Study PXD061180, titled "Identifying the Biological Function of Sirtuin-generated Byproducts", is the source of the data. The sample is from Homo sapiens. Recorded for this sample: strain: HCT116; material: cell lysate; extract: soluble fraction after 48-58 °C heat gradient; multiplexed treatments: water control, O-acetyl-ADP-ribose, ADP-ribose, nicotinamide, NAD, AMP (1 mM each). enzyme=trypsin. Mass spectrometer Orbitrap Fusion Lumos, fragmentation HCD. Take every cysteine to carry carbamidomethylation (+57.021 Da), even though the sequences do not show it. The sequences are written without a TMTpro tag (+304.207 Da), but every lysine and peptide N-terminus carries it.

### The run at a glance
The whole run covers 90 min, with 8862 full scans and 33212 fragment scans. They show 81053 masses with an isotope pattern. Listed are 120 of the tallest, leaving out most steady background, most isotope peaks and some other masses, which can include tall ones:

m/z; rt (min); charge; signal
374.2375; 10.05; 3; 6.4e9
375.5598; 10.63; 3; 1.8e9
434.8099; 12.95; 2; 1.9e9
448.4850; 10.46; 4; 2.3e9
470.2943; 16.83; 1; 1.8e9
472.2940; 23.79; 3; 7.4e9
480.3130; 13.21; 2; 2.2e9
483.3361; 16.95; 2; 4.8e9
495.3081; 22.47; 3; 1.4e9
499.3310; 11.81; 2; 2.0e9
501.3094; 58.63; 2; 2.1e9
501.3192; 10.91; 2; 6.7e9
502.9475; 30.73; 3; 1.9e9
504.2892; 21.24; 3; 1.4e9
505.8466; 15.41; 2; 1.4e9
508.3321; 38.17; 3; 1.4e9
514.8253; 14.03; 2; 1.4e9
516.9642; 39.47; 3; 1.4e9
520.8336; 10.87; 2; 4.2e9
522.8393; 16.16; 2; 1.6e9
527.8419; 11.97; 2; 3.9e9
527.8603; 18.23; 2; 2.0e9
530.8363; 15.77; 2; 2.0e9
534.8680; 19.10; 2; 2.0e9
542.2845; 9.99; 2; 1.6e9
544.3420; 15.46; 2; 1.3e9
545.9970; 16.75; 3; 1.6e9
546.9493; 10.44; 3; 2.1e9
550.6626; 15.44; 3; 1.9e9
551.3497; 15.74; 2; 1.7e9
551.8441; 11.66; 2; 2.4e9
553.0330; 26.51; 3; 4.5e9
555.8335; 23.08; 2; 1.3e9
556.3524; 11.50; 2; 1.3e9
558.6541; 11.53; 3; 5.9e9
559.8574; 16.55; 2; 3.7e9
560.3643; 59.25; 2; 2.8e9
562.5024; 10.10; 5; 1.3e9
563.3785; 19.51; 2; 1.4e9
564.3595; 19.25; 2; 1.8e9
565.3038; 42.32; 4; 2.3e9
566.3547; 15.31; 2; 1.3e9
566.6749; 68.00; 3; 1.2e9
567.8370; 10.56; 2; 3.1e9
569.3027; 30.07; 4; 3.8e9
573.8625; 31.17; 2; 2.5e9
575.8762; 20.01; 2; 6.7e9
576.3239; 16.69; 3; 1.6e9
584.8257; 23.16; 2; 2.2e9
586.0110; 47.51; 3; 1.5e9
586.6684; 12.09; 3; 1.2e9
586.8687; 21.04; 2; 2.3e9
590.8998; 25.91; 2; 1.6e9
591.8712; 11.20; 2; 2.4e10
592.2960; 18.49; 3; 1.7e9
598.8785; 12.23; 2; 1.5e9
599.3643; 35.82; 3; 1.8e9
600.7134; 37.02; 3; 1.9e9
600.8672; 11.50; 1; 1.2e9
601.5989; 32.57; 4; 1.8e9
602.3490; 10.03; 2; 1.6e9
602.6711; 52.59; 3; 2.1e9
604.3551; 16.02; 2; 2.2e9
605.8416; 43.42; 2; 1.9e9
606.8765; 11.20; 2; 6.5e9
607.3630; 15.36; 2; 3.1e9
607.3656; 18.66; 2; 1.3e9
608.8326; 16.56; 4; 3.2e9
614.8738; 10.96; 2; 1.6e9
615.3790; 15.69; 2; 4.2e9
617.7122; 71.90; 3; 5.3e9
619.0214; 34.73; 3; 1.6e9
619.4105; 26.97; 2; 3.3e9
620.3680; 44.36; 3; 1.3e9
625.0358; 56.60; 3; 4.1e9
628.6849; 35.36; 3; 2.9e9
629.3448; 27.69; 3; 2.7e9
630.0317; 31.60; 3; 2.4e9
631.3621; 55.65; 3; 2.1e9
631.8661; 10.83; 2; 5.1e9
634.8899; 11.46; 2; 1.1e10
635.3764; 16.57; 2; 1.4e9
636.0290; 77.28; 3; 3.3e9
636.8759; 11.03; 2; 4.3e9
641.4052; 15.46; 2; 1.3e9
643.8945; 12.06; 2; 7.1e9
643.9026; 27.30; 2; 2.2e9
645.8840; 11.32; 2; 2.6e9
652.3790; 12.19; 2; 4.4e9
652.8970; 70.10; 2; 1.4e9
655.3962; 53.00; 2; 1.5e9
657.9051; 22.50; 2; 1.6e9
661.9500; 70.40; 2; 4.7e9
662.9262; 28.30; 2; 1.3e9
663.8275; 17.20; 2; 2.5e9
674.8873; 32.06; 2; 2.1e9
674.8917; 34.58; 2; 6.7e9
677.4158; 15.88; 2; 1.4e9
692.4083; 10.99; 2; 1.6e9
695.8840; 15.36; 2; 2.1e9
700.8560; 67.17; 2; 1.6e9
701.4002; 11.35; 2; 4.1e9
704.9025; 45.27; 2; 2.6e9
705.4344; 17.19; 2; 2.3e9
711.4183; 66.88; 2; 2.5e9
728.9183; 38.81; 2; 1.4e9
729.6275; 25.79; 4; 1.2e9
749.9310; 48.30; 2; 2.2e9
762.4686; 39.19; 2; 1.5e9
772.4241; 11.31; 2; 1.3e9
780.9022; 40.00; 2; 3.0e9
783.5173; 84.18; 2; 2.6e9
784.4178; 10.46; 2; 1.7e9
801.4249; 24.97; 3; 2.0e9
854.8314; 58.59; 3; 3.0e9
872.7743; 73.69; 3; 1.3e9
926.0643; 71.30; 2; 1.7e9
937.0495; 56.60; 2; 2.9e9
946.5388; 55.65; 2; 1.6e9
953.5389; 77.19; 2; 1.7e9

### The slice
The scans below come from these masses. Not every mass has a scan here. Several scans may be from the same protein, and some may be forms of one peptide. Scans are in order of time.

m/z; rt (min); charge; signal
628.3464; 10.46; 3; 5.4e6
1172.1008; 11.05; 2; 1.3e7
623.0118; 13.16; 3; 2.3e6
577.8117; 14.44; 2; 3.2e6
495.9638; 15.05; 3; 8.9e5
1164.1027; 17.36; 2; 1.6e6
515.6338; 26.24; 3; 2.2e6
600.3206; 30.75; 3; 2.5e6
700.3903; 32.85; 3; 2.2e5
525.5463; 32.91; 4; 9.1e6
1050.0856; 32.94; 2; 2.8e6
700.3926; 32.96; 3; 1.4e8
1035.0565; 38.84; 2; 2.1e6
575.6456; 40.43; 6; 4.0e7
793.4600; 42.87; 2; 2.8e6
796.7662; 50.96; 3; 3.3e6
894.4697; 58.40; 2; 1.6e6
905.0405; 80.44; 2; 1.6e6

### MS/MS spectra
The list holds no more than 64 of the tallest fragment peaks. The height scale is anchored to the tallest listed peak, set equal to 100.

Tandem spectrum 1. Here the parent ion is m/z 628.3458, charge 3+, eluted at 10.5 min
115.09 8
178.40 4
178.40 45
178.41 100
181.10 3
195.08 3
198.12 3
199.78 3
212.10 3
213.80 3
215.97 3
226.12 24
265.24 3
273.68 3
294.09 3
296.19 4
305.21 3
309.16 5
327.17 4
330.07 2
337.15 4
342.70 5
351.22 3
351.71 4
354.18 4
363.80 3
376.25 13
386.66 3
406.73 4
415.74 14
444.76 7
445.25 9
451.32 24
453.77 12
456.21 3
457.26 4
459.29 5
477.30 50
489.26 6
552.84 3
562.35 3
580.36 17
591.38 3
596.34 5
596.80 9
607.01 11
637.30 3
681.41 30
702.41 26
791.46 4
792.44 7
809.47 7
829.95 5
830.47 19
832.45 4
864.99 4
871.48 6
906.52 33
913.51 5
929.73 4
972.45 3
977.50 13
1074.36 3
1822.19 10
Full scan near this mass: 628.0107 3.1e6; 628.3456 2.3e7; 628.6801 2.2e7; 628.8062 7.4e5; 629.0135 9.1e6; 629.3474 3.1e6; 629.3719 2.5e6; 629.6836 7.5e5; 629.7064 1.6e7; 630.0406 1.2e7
Top hit: ATPQQM(+15.99)PQTEK
How sure: 0.99
From: Presequence protease, mitochondrial (PITRM1, Q5JRX3)
What each peak is:
115.09 8 none
178.40 4 none
178.40 45 none
178.41 100 none
181.10 3 none
195.08 3 none
198.12 3 internal PQ-28
199.78 3 none
212.10 3 none
213.80 3 none
215.97 3 none
226.12 24 internal PQ
265.24 3 none
273.68 3 none
294.09 3 none
296.19 4 none
305.21 3 tag ion
309.16 5 internal TPQ-18
327.17 4 internal TPQ
330.07 2 none
337.15 4 none
342.70 5 none
351.22 3 none
351.71 4 none
354.18 4 internal PQQ
363.80 3 none
376.25 13 b1
386.66 3 none
406.73 4 none
415.74 14 none
444.76 7 y5-18^2+
445.25 9 y5-17^2+
451.32 24 y1
453.77 12 y5^2+
456.21 3 internal PQTE
457.26 4 none
459.29 5 b2-18
477.30 50 b2
489.26 6 none
552.84 3 none
562.35 3 y2-18
580.36 17 y2
591.38 3 none
596.34 5 none
596.80 9 none
607.01 11 parent-64^3+
637.30 3 none
681.41 30 y3
702.41 26 b4
791.46 4 y4-18
792.44 7 y4-17
809.47 7 y4
829.95 5 none
830.47 19 b5
832.45 4 none
864.99 4 none
871.48 6 none
906.52 33 y5
913.51 5 b6-64
929.73 4 none
972.45 3 none
977.50 13 b6
1074.36 3 none
1822.19 10 none

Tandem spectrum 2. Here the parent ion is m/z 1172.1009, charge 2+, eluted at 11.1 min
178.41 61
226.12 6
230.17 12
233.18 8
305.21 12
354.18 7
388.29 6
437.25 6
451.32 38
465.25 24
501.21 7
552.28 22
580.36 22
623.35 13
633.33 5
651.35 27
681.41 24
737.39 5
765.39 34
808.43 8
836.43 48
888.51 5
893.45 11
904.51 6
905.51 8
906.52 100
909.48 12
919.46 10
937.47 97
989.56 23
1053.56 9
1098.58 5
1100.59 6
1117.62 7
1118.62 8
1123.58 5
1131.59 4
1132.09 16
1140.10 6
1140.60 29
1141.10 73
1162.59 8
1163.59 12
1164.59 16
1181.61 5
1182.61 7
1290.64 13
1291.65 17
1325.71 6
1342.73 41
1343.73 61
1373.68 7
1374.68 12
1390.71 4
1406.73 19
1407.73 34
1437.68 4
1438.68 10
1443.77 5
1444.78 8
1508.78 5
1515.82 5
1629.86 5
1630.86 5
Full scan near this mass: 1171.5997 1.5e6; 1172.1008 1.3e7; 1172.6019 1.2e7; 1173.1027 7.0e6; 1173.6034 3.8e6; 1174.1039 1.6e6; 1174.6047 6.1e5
Compared with scan 1, the neutral mass is about 460.17 Da heavier. The peaks in common include scan 1's y1, y2, y3 and y5. Moved by the same mass: scan 1's b1 to 836.43 (b5 here), b2 to 937.47 (b6 here), b4 to 1162.59 (b8 here), b5 to 1290.64 (b9 here), b6 to 1437.68 (b10 here).
Top hit: CSVNATPQQM(+15.99)PQTEK
How sure: 0.99
From: Presequence protease, mitochondrial (PITRM1, Q5JRX3)
What each peak is:
178.41 61 none
226.12 6 internal PQ
230.17 12 none
233.18 8 none
305.21 12 tag ion
354.18 7 internal PQQ
388.29 6 none
437.25 6 a1
451.32 38 y1
465.25 24 b1
501.21 7 internal PQQM(+15.99)
552.28 22 b2
580.36 22 y2
623.35 13 a3
633.33 5 b3-18
651.35 27 b3
681.41 24 y3
737.39 5 a4
765.39 34 b4
808.43 8 a5
836.43 48 b5
888.51 5 y5-18
893.45 11 none
904.51 6 none
905.51 8 none
906.52 100 y5
909.48 12 a6
919.46 10 b6-18
937.47 97 b6
989.56 23 y6-64
1053.56 9 y6
1098.58 5 none
1100.59 6 none
1117.62 7 y7-64
1118.62 8 y7-64 isotope
1123.58 5 none
1131.59 4 none
1132.09 16 none
1140.10 6 parent-64^2+
1140.60 29 none
1141.10 73 none
1162.59 8 b8
1163.59 12 parent-17^2+
1164.59 16 y7-17
1181.61 5 y7
1182.61 7 y7 isotope
1290.64 13 b9
1291.65 17 b9 isotope
1325.71 6 none
1342.73 41 y9-64
1343.73 61 y9-64 isotope
1373.68 7 b10-64
1374.68 12 b10-64 isotope
1390.71 4 none
1406.73 19 y9
1407.73 34 none
1437.68 4 b10
1438.68 10 none
1443.77 5 y10-64
1444.78 8 none
1508.78 5 none
1515.82 5 none
1629.86 5 none
1630.86 5 none

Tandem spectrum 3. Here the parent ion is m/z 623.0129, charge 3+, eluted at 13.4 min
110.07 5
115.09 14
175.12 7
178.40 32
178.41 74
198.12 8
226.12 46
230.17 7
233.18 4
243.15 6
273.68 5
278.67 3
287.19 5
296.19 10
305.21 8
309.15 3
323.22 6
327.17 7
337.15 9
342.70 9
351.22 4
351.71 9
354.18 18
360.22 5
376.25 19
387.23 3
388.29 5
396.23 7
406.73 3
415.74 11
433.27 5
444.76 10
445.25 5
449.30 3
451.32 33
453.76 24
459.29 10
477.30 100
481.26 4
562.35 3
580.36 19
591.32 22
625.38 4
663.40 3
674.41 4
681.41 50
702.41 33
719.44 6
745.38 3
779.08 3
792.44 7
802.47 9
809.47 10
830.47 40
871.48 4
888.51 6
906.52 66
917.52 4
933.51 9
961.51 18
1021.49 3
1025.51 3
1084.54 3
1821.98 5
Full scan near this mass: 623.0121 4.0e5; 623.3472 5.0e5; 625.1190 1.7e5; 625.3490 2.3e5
Compared with scan 1, this peptide measures about 16.00 Da lighter. Shared peaks include that scan's b4, b5, y1, y2, y3, y4, y5 and y5^2+. Moved by the same mass: scan 1's b6 to 961.51.
Top hit: ATPQQMPQTEK
How sure: 0.99
From: Presequence protease, mitochondrial (PITRM1, Q5JRX3)
What each peak is:
110.07 5 none
115.09 14 none
175.12 7 none
178.40 32 none
178.41 74 none
198.12 8 internal PQ-28
226.12 46 internal PQ
230.17 7 none
233.18 4 none
243.15 6 none
273.68 5 none
278.67 3 none
287.19 5 none
296.19 10 none
305.21 8 tag ion
309.15 3 internal TPQ-18
323.22 6 none
327.17 7 internal TPQ
337.15 9 none
342.70 9 none
351.22 4 none
351.71 9 none
354.18 18 internal PQQ
360.22 5 none
376.25 19 b1
387.23 3 none
388.29 5 none
396.23 7 y4-18^2+
406.73 3 none
415.74 11 none
433.27 5 none
444.76 10 y5-18^2+
445.25 5 y5-17^2+
449.30 3 a2
451.32 33 y1
453.76 24 y5^2+
459.29 10 b2-18
477.30 100 b2
481.26 4 none
562.35 3 y2-18
580.36 19 y2
591.32 22 none
625.38 4 none
663.40 3 y3-18
674.41 4 a4
681.41 50 y3
702.41 33 b4
719.44 6 none
745.38 3 none
779.08 3 none
792.44 7 y4-17
802.47 9 a5
809.47 10 y4
830.47 40 b5
871.48 4 none
888.51 6 y5-18
906.52 66 y5
917.52 4 none
933.51 9 a6
961.51 18 b6
1021.49 3 none
1025.51 3 none
1084.54 3 none
1821.98 5 none

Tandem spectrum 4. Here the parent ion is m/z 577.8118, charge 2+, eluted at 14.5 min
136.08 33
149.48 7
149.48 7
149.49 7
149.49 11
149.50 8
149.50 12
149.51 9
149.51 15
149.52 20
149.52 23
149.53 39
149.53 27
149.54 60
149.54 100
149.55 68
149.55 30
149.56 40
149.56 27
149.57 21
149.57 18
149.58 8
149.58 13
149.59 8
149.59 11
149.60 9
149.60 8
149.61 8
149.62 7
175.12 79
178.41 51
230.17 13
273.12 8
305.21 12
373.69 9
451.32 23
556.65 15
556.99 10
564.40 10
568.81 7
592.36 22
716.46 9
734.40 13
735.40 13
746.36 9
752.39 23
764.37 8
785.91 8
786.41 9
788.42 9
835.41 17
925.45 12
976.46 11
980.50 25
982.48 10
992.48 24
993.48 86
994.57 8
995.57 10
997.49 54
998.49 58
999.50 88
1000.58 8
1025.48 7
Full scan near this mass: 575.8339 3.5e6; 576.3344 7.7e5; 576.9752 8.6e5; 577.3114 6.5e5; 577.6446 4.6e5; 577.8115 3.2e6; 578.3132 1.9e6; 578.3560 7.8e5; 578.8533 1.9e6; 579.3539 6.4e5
Top hit: none found

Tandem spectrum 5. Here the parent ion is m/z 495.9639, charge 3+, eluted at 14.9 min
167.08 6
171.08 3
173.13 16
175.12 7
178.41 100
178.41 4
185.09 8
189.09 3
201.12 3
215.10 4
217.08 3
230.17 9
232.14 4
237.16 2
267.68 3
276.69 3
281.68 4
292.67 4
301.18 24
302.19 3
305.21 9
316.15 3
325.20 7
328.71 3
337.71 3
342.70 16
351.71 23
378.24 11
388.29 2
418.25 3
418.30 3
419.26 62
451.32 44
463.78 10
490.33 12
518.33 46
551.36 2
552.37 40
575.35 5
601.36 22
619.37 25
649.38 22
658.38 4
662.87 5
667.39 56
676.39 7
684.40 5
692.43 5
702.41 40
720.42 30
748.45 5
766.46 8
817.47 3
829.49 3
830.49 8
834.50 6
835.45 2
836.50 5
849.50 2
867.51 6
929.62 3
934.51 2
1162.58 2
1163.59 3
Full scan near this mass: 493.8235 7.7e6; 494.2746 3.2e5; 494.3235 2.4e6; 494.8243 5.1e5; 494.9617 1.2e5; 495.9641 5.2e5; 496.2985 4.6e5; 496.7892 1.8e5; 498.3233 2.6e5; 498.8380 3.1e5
Top hit: NVTTVDTK
How sure: 0.99
From: Chloride intracellular channel protein 1 (CLIC1, O00299)
What each peak is:
167.08 6 none
171.08 3 none
173.13 16 internal VT-28
175.12 7 none
178.41 100 none
178.41 4 none
185.09 8 none
189.09 3 internal DT-28
201.12 3 internal VT
215.10 4 internal VD
217.08 3 internal DT
230.17 9 none
232.14 4 none
237.16 2 none
267.68 3 y2-18^2+
276.69 3 y2^2+
281.68 4 none
292.67 4 none
301.18 24 none
302.19 3 none
305.21 9 tag ion
316.15 3 internal TVD
325.20 7 y3-18^2+
328.71 3 none
337.71 3 none
342.70 16 none
351.71 23 none
378.24 11 none
388.29 2 none
418.25 3 none
418.30 3 none
419.26 62 b1
451.32 44 y1
463.78 10 none
490.33 12 a2
518.33 46 b2
551.36 2 none
552.37 40 y2
575.35 5 none
601.36 22 b3-18
619.37 25 b3
649.38 22 y3-18
658.38 4 none
662.87 5 none
667.39 56 y3
676.39 7 none
684.40 5 none
692.43 5 a4
702.41 40 b4-18
720.42 30 b4
748.45 5 y4-18
766.46 8 y4
817.47 3 none
829.49 3 none
830.49 8 none
834.50 6 none
835.45 2 none
836.50 5 none
849.50 2 y5-18
867.51 6 y5
929.62 3 none
934.51 2 b6
1162.58 2 none
1163.59 3 none

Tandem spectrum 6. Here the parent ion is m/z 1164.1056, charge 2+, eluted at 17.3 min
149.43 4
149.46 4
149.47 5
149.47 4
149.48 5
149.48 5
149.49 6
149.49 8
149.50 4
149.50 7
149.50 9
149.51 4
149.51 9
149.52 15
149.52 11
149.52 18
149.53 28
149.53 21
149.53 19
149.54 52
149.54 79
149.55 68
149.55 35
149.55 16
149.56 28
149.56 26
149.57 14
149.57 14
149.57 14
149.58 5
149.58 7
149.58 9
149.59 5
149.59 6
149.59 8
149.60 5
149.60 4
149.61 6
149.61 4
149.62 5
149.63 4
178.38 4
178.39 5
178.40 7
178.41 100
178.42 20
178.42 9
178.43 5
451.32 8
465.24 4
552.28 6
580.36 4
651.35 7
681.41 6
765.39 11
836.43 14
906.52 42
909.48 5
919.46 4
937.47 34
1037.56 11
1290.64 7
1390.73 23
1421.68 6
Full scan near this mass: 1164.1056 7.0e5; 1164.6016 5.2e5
Compared with scan 2, the neutral mass is about 15.99 Da lighter. The peaks in common include scan 2's b4, b5, b6, b9, y1, y2, y3 and y5. Shifted by that mass: scan 2's b10 to 1421.68, y6 to 1037.56, y9 to 1390.73.
Top hit: CSVNATPQQMPQTEK
How sure: 0.99
From: Presequence protease, mitochondrial (PITRM1, Q5JRX3)
What each peak is:
149.43 4 none
149.46 4 none
149.47 5 none
149.47 4 none
149.48 5 none
149.48 5 none
149.49 6 none
149.49 8 none
149.50 4 none
149.50 7 none
149.50 9 none
149.51 4 none
149.51 9 none
149.52 15 none
149.52 11 none
149.52 18 none
149.53 28 none
149.53 21 none
149.53 19 none
149.54 52 none
149.54 79 none
149.55 68 none
149.55 35 none
149.55 16 none
149.56 28 none
149.56 26 none
149.57 14 none
149.57 14 none
149.57 14 none
149.58 5 none
149.58 7 none
149.58 9 none
149.59 5 none
149.59 6 none
149.59 8 none
149.60 5 none
149.60 4 none
149.61 6 none
149.61 4 none
149.62 5 none
149.63 4 none
178.38 4 none
178.39 5 none
178.40 7 none
178.41 100 none
178.42 20 none
178.42 9 none
178.43 5 none
451.32 8 y1
465.24 4 b1
552.28 6 b2
580.36 4 y2
651.35 7 b3
681.41 6 y3
765.39 11 b4
836.43 14 b5
906.52 42 y5
909.48 5 a6
919.46 4 b6-18
937.47 34 b6
1037.56 11 y6
1290.64 7 b9
1390.73 23 y9
1421.68 6 b10

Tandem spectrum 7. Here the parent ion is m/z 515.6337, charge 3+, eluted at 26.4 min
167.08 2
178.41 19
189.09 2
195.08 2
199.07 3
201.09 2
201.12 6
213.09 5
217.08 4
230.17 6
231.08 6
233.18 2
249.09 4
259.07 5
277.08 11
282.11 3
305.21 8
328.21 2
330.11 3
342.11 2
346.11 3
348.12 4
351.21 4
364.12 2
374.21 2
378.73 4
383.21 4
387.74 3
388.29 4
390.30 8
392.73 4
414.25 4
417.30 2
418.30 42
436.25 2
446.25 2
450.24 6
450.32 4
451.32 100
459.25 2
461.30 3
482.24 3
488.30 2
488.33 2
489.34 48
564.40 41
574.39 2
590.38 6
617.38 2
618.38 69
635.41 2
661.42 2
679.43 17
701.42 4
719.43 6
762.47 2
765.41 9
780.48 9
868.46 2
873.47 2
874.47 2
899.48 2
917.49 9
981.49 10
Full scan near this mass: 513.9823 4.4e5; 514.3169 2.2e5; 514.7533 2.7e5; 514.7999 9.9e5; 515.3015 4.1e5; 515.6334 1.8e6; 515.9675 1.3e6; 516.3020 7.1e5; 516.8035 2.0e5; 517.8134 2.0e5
Top hit: IAEM(+15.99)TDIK
How sure: 0.99
From: Presequence protease, mitochondrial (PITRM1, Q5JRX3)
What each peak is:
167.08 2 none
178.41 19 none
189.09 2 internal TD-28
195.08 2 none
199.07 3 internal TD-18
201.09 2 internal AE
201.12 6 none
213.09 5 none
217.08 4 internal TD
230.17 6 none
231.08 6 internal M(+15.99)T-18
233.18 2 none
249.09 4 internal M(+15.99)T
259.07 5 internal EM(+15.99)-18
277.08 11 internal EM(+15.99)
282.11 3 none
305.21 8 tag ion
328.21 2 none
330.11 3 internal AEM(+15.99)-18
342.11 2 none
346.11 3 internal M(+15.99)TD-18
348.12 4 internal AEM(+15.99)
351.21 4 none
364.12 2 internal M(+15.99)TD
374.21 2 none
378.73 4 none
383.21 4 none
387.74 3 none
388.29 4 none
390.30 8 a1
392.73 4 none
414.25 4 none
417.30 2 none
418.30 42 b1
436.25 2 none
446.25 2 none
450.24 6 none
450.32 4 none
451.32 100 y1
459.25 2 none
461.30 3 none
482.24 3 none
488.30 2 none
488.33 2 none
489.34 48 b2
564.40 41 y2
574.39 2 none
590.38 6 a3
617.38 2 none
618.38 69 b3
635.41 2 none
661.42 2 y3-18
679.43 17 y3
701.42 4 b4-64
719.43 6 none
762.47 2 y4-18
765.41 9 b4
780.48 9 y4
868.46 2 none
873.47 2 none
874.47 2 none
899.48 2 none
917.49 9 b6-64
981.49 10 b6

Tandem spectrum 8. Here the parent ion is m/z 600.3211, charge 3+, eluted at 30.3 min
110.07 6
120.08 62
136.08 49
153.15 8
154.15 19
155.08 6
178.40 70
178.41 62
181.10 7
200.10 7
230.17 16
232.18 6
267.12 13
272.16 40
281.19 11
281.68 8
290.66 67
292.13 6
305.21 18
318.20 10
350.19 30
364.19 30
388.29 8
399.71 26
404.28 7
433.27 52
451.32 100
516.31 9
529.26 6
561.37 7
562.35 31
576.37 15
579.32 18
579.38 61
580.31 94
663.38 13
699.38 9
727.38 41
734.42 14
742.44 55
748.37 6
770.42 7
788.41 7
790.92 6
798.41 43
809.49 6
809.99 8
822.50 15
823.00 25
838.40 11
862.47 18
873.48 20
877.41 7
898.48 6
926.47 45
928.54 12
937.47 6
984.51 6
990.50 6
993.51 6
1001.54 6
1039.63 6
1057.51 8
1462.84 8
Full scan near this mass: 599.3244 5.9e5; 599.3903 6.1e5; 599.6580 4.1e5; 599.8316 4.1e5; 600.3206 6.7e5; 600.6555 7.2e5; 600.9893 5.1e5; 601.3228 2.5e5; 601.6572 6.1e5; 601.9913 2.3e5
Top hit: QM(+15.99)FAQMYQK
How sure: 0.99
From: Annexin A7 (ANXA7, P20073)
What each peak is:
110.07 6 none
120.08 62 F immonium
136.08 49 Y immonium
153.15 8 none
154.15 19 none
155.08 6 none
178.40 70 none
178.41 62 none
181.10 7 none
200.10 7 internal AQ
230.17 16 none
232.18 6 none
267.12 13 none
272.16 40 none
281.19 11 none
281.68 8 y2-17^2+
290.66 67 none
292.13 6 internal YQ
305.21 18 tag ion
318.20 10 none
350.19 30 none
364.19 30 none
388.29 8 none
399.71 26 none
404.28 7 none
433.27 52 b1
451.32 100 y1
516.31 9 b2-64
529.26 6 none
561.37 7 y2-18
562.35 31 y2-17
576.37 15 none
579.32 18 none
579.38 61 y2
580.31 94 b2
663.38 13 b3-64
699.38 9 a3
727.38 41 b3
734.42 14 b4-64
742.44 55 y3
748.37 6 none
770.42 7 a4
788.41 7 none
790.92 6 none
798.41 43 b4
809.49 6 none
809.99 8 none
822.50 15 none
823.00 25 none
838.40 11 none
862.47 18 b5-64
873.48 20 y4
877.41 7 none
898.48 6 a5
926.47 45 b5
928.54 12 none
937.47 6 none
984.51 6 y5-17
990.50 6 none
993.51 6 b6-64
1001.54 6 y5
1039.63 6 none
1057.51 8 b6
1462.84 8 none

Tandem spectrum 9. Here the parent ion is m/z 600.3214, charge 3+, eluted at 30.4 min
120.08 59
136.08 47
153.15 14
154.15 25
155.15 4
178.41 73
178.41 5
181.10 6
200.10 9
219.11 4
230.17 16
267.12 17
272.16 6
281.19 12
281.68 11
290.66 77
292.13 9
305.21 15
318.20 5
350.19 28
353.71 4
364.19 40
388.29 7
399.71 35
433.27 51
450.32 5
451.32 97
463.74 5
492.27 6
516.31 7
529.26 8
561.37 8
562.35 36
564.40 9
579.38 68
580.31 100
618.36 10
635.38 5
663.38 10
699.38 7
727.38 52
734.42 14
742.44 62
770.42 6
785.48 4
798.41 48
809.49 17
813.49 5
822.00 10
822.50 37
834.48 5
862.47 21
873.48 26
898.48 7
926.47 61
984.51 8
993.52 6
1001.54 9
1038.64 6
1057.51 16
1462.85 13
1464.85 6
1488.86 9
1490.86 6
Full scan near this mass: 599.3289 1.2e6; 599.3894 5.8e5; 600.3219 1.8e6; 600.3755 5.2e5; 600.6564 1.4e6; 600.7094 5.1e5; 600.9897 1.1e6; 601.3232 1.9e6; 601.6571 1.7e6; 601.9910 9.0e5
The same precursor as scan 8 and at about the same time. The peaks in common include that scan's b4, b5, b6, y1, y2, y3, y4 and y5.
Top hit: QM(+15.99)FAQMYQK
How sure: 0.99
From: Annexin A7 (ANXA7, P20073)
What each peak is:
120.08 59 F immonium
136.08 47 Y immonium
153.15 14 none
154.15 25 none
155.15 4 none
178.41 73 none
178.41 5 none
181.10 6 none
200.10 9 internal AQ
219.11 4 internal FA
230.17 16 none
267.12 17 none
272.16 6 none
281.19 12 none
281.68 11 y2-17^2+
290.66 77 none
292.13 9 internal YQ
305.21 15 tag ion
318.20 5 none
350.19 28 none
353.71 4 none
364.19 40 none
388.29 7 none
399.71 35 none
433.27 51 b1
450.32 5 none
451.32 97 y1
463.74 5 none
492.27 6 none
516.31 7 b2-64
529.26 8 none
561.37 8 y2-18
562.35 36 y2-17
564.40 9 none
579.38 68 y2
580.31 100 b2
618.36 10 none
635.38 5 none
663.38 10 b3-64
699.38 7 a3
727.38 52 b3
734.42 14 b4-64
742.44 62 y3
770.42 6 a4
785.48 4 none
798.41 48 b4
809.49 17 none
813.49 5 none
822.00 10 none
822.50 37 none
834.48 5 none
862.47 21 b5-64
873.48 26 y4
898.48 7 a5
926.47 61 b5
984.51 8 y5-17
993.52 6 b6-64
1001.54 9 y5
1038.64 6 none
1057.51 16 b6
1462.85 13 none
1464.85 6 none
1488.86 9 none
1490.86 6 none

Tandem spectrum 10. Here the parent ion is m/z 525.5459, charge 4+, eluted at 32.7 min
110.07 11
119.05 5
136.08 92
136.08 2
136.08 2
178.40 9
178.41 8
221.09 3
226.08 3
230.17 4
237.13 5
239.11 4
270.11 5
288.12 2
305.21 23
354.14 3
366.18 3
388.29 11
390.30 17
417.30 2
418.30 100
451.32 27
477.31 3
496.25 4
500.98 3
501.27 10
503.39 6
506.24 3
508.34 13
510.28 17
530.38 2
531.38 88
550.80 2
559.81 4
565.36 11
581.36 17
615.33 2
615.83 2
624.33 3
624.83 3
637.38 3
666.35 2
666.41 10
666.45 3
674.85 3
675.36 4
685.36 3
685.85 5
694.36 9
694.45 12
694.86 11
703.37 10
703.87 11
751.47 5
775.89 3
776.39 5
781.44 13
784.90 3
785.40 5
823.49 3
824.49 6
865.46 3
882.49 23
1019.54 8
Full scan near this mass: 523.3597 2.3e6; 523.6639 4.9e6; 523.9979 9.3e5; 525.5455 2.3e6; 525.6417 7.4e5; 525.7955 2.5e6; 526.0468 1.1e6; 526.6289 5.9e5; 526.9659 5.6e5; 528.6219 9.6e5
Top hit: LLYGTEVHTDTNK
How sure: 0.99
From: Chloride intracellular channel protein 1 (CLIC1, O00299)
What each peak is:
110.07 11 H immonium
119.05 5 none
136.08 92 Y immonium
136.08 2 none
136.08 2 none
178.40 9 none
178.41 8 none
221.09 3 internal YG
226.08 3 none
230.17 4 none
237.13 5 internal VH
239.11 4 internal HT
270.11 5 internal GTE-18
288.12 2 internal GTE
305.21 23 tag ion
354.14 3 internal HTD
366.18 3 internal EVH
388.29 11 none
390.30 17 a1
417.30 2 none
418.30 100 b1
451.32 27 y1
477.31 3 none
496.25 4 none
500.98 3 none
501.27 10 y6-18^2+
503.39 6 a2
506.24 3 none
508.34 13 none
510.28 17 y6^2+
530.38 2 none
531.38 88 b2
550.80 2 y7-18^2+
559.81 4 y7^2+
565.36 11 y2
581.36 17 none
615.33 2 y8-18^2+
615.83 2 y8-18^2+ isotope
624.33 3 y8^2+
624.83 3 y8^2+ isotope
637.38 3 none
666.35 2 y9-17^2+
666.41 10 y3
666.45 3 a3
674.85 3 y9^2+
675.36 4 y9^2+ isotope
685.36 3 none
685.85 5 none
694.36 9 y10-18^2+
694.45 12 b3
694.86 11 y10-18^2+ isotope
703.37 10 y10^2+
703.87 11 y10^2+ isotope
751.47 5 b4
775.89 3 y11-18^2+
776.39 5 y11-18^2+ isotope
781.44 13 y4
784.90 3 y11^2+
785.40 5 y11^2+ isotope
823.49 3 none
824.49 6 none
865.46 3 y5-17
882.49 23 y5
1019.54 8 y6

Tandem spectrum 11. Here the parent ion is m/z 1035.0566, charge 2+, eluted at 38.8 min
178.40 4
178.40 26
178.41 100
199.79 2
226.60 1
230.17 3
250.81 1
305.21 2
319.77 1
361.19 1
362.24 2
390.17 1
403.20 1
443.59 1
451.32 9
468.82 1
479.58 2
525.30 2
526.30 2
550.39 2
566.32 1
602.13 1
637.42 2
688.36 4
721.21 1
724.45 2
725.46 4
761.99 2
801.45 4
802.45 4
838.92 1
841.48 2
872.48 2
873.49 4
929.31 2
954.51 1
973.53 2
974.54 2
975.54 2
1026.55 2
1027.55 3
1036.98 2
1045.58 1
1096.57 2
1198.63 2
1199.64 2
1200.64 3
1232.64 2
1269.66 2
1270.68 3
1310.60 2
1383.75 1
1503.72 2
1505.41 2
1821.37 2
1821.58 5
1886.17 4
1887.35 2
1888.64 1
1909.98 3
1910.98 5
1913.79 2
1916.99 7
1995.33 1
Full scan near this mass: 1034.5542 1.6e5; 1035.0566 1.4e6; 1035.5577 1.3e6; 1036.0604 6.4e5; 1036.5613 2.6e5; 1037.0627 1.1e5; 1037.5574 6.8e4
Top hit: GYYLATAADDSSVK
How sure: 0.90
From: Pre-mRNA-processing factor 19 (PRPF19, Q9UMS4)
What each peak is:
178.40 4 none
178.40 26 none
178.41 100 none
199.79 2 none
226.60 1 none
230.17 3 none
250.81 1 none
305.21 2 tag ion
319.77 1 none
361.19 1 none
362.24 2 b1
390.17 1 none
403.20 1 none
443.59 1 none
451.32 9 y1
468.82 1 none
479.58 2 none
525.30 2 b2
526.30 2 none
550.39 2 y2
566.32 1 none
602.13 1 none
637.42 2 y3
688.36 4 b3
721.21 1 none
724.45 2 y4
725.46 4 none
761.99 2 none
801.45 4 b4
802.45 4 none
838.92 1 none
841.48 2 none
872.48 2 b5
873.49 4 none
929.31 2 none
954.51 1 y6
973.53 2 b6
974.54 2 b6 isotope
975.54 2 b6 2nd isotope
1026.55 2 parent-17^2+
1027.55 3 none
1036.98 2 none
1045.58 1 none
1096.57 2 y8
1198.63 2 none
1199.64 2 none
1200.64 3 none
1232.64 2 none
1269.66 2 none
1270.68 3 none
1310.60 2 none
1383.75 1 none
1503.72 2 none
1505.41 2 none
1821.37 2 none
1821.58 5 none
1886.17 4 none
1887.35 2 none
1888.64 1 none
1909.98 3 none
1910.98 5 none
1913.79 2 none
1916.99 7 none
1995.33 1 none

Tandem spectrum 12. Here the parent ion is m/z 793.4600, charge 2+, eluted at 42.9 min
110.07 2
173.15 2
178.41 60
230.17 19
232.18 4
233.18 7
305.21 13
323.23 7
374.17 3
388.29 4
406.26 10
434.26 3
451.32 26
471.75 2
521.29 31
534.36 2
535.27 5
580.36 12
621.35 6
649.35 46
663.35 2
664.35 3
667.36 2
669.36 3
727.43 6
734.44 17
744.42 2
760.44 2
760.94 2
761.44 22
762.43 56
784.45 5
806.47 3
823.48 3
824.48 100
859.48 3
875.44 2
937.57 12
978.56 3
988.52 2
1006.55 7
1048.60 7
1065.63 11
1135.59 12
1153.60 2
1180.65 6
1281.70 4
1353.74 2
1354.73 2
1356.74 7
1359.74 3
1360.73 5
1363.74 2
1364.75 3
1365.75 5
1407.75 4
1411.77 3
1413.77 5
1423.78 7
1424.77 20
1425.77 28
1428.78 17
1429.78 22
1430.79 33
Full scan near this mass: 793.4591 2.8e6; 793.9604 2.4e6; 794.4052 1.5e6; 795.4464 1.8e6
Top hit: TDQLPFEK
How sure: 0.99
From: Dual specificity protein phosphatase 12 (DUSP12, Q9UNI6)
What each peak is:
110.07 2 none
173.15 2 none
178.41 60 none
230.17 19 none
232.18 4 none
233.18 7 none
305.21 13 tag ion
323.23 7 none
374.17 3 internal PFE
388.29 4 none
406.26 10 b1
434.26 3 none
451.32 26 y1
471.75 2 none
521.29 31 b2
534.36 2 none
535.27 5 none
580.36 12 y2
621.35 6 a3
649.35 46 b3
663.35 2 none
664.35 3 none
667.36 2 none
669.36 3 none
727.43 6 y3
734.44 17 a4
744.42 2 b4-18
760.44 2 none
760.94 2 none
761.44 22 none
762.43 56 b4
784.45 5 parent-18^2+
806.47 3 y4-18
823.48 3 none
824.48 100 y4
859.48 3 b5
875.44 2 none
937.57 12 y5
978.56 3 a6
988.52 2 none
1006.55 7 b6
1048.60 7 y6-17
1065.63 11 y6
1135.59 12 b7
1153.60 2 none
1180.65 6 y7
1281.70 4 none
1353.74 2 none
1354.73 2 none
1356.74 7 none
1359.74 3 none
1360.73 5 none
1363.74 2 none
1364.75 3 none
1365.75 5 none
1407.75 4 none
1411.77 3 none
1413.77 5 none
1423.78 7 none
1424.77 20 none
1425.77 28 none
1428.78 17 none
1429.78 22 none
1430.79 33 none

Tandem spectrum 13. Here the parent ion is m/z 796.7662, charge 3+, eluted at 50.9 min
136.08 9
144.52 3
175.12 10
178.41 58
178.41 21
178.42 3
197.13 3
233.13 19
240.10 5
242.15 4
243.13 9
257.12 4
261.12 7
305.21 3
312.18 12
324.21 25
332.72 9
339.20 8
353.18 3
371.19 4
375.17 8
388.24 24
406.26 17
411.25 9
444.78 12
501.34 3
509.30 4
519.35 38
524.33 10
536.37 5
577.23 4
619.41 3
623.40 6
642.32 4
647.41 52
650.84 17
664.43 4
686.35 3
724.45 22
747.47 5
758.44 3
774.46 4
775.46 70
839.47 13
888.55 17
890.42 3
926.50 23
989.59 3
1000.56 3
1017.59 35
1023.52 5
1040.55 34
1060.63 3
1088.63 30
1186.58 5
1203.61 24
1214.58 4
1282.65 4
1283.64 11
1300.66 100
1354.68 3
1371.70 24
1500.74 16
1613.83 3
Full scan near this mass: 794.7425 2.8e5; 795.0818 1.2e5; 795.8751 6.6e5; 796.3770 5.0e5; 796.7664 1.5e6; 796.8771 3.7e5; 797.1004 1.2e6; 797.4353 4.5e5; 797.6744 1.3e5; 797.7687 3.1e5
Top hit: TLQQLEAPYNSDTVLVHR
How sure: 0.99
From: Lysine-specific histone demethylase 1A (KDM1A, O60341)
What each peak is:
136.08 9 Y immonium
144.52 3 none
175.12 10 y1
178.41 58 none
178.41 21 none
178.42 3 none
197.13 3 none
233.13 19 internal PY-28
240.10 5 none
242.15 4 internal LQ
243.13 9 internal LE
257.12 4 internal QQ
261.12 7 internal PY
305.21 3 tag ion
312.18 12 y2
324.21 25 none
332.72 9 none
339.20 8 none
353.18 3 internal QLE-18
371.19 4 internal QLE
375.17 8 internal PYN
388.24 24 none
406.26 17 b1
411.25 9 y3
444.78 12 none
501.34 3 b2-18
509.30 4 none
519.35 38 b2
524.33 10 y4
536.37 5 none
577.23 4 internal PYNSD
619.41 3 a3
623.40 6 y5
642.32 4 y11-17^2+
647.41 52 b3
650.84 17 y11^2+
664.43 4 none
686.35 3 y12^2+
724.45 22 y6
747.47 5 a4
758.44 3 b4-17
774.46 4 none
775.46 70 b4
839.47 13 y7
888.55 17 b5
890.42 3 none
926.50 23 y8
989.59 3 a6
1000.56 3 b6-17
1017.59 35 b6
1023.52 5 y9-17
1040.55 34 y9
1060.63 3 a7
1088.63 30 b7
1186.58 5 y10-17
1203.61 24 y10
1214.58 4 none
1282.65 4 y11-18
1283.64 11 y11-17
1300.66 100 y11
1354.68 3 y12-17
1371.70 24 y12
1500.74 16 y13
1613.83 3 y14

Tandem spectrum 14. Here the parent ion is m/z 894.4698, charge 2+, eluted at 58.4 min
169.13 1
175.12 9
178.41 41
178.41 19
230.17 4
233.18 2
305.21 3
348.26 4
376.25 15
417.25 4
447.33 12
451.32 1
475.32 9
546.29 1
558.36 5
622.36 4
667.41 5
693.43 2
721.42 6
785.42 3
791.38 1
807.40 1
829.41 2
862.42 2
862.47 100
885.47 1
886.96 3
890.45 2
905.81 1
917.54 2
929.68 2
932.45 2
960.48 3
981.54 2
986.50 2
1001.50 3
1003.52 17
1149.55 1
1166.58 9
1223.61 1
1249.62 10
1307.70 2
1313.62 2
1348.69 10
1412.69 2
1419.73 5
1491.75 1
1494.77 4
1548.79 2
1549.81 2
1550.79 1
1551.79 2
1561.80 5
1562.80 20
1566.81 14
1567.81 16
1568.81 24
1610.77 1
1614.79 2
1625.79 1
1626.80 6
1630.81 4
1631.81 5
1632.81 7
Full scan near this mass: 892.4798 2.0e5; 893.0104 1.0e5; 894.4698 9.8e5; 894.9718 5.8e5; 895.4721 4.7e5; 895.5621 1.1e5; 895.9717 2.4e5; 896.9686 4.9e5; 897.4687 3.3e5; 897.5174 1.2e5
Top hit: AVM(+15.99)YPVFNELER
How sure: 0.99
From: Programmed cell death protein 10 (PDCD10, Q9BUL8)
What each peak is:
169.13 1 none
175.12 9 y1
178.41 41 none
178.41 19 none
230.17 4 none
233.18 2 none
305.21 3 tag ion
348.26 4 a1
376.25 15 b1
417.25 4 y3
447.33 12 a2
451.32 1 none
475.32 9 b2
546.29 1 y4
558.36 5 b3-64
622.36 4 b3
667.41 5 none
693.43 2 none
721.42 6 b4-64
785.42 3 b4
791.38 1 none
807.40 1 y6
829.41 2 none
862.42 2 none
862.47 100 parent-64^2+
885.47 1 parent-18^2+
886.96 3 none
890.45 2 none
905.81 1 none
917.54 2 b6-64
929.68 2 none
932.45 2 none
960.48 3 none
981.54 2 b6
986.50 2 y8-17
1001.50 3 none
1003.52 17 y8
1149.55 1 y9-17
1166.58 9 y9
1223.61 1 none
1249.62 10 y10-64
1307.70 2 b9-64
1313.62 2 y10
1348.69 10 y11-64
1412.69 2 y11
1419.73 5 none
1491.75 1 none
1494.77 4 none
1548.79 2 none
1549.81 2 none
1550.79 1 none
1551.79 2 none
1561.80 5 none
1562.80 20 none
1566.81 14 none
1567.81 16 none
1568.81 24 none
1610.77 1 none
1614.79 2 none
1625.79 1 none
1626.80 6 none
1630.81 4 none
1631.81 5 none
1632.81 7 none

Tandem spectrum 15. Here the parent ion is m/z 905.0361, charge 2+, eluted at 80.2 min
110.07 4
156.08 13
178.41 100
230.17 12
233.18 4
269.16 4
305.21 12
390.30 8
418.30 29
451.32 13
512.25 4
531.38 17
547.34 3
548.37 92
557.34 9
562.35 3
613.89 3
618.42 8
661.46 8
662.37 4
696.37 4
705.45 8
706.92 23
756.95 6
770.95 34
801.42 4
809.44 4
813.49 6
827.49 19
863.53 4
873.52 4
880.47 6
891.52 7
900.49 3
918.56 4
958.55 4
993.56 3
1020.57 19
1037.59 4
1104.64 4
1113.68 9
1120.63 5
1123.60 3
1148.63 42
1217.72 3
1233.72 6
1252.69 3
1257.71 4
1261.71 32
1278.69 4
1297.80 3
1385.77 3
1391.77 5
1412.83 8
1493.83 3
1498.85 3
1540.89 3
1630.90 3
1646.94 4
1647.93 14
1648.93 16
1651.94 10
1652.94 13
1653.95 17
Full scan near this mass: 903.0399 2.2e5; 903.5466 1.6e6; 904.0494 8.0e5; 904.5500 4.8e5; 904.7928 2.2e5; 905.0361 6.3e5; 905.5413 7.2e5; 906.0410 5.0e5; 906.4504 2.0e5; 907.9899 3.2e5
Top hit: LLSSWEQIPK
How sure: 0.90
From: Transmembrane protein 214 (TMEM214, Q6NUQ4)
What each peak is:
110.07 4 none
156.08 13 none
178.41 100 none
230.17 12 none
233.18 4 none
269.16 4 none
305.21 12 tag ion
390.30 8 a1
418.30 29 b1
451.32 13 y1
512.25 4 none
531.38 17 b2
547.34 3 none
548.37 92 y2
557.34 9 none
562.35 3 none
613.89 3 none
618.42 8 b3
661.46 8 y3
662.37 4 none
696.37 4 none
705.45 8 b4
706.92 23 none
756.95 6 none
770.95 34 none
801.42 4 none
809.44 4 none
813.49 6 none
827.49 19 none
863.53 4 a5
873.52 4 b5-18
880.47 6 none
891.52 7 b5
900.49 3 none
918.56 4 y5
958.55 4 none
993.56 3 none
1020.57 19 b6
1037.59 4 none
1104.64 4 y6
1113.68 9 none
1120.63 5 a7
1123.60 3 none
1148.63 42 b7
1217.72 3 none
1233.72 6 a8
1252.69 3 none
1257.71 4 none
1261.71 32 b8
1278.69 4 none
1297.80 3 none
1385.77 3 none
1391.77 5 none
1412.83 8 none
1493.83 3 none
1498.85 3 none
1540.89 3 none
1630.90 3 none
1646.94 4 none
1647.93 14 none
1648.93 16 none
1651.94 10 none
1652.94 13 none
1653.95 17 none

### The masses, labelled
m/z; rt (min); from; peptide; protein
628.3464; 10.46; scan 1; ATPQQM(+15.99)PQTEK; PITRM1
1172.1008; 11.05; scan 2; CSVNATPQQM(+15.99)PQTEK; PITRM1
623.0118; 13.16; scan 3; ATPQQMPQTEK; PITRM1
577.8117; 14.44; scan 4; no label; -
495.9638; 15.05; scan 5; NVTTVDTK; CLIC1
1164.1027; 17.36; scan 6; CSVNATPQQMPQTEK; PITRM1
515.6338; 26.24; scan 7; IAEM(+15.99)TDIK; PITRM1
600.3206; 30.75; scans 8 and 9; QM(+15.99)FAQMYQK; ANXA7
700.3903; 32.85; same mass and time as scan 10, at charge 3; LLYGTEVHTDTNK; CLIC1
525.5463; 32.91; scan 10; LLYGTEVHTDTNK; CLIC1
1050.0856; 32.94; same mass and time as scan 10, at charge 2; LLYGTEVHTDTNK; CLIC1
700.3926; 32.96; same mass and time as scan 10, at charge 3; LLYGTEVHTDTNK; CLIC1
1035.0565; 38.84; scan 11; GYYLATAADDSSVK; PRPF19
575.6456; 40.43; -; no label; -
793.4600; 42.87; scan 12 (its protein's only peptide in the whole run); TDQLPFEK; DUSP12 (rests on one peptide)
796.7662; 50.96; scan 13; TLQQLEAPYNSDTVLVHR; KDM1A
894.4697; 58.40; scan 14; AVM(+15.99)YPVFNELER; PDCD10
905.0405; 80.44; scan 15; LLSSWEQIPK; TMEM214

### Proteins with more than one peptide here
- Scans 1, 2, 3, 6 and 7: 3 peptides of Presequence protease, mitochondrial (PITRM1, Q5JRX3). These scans cover residues 752-759 and 780-794 of its 1037 residues.
- Scans 5 and 10: 2 peptides of Chloride intracellular channel protein 1 (CLIC1, O00299). These scans cover residues 42-49 and 67-79 of its 241 residues.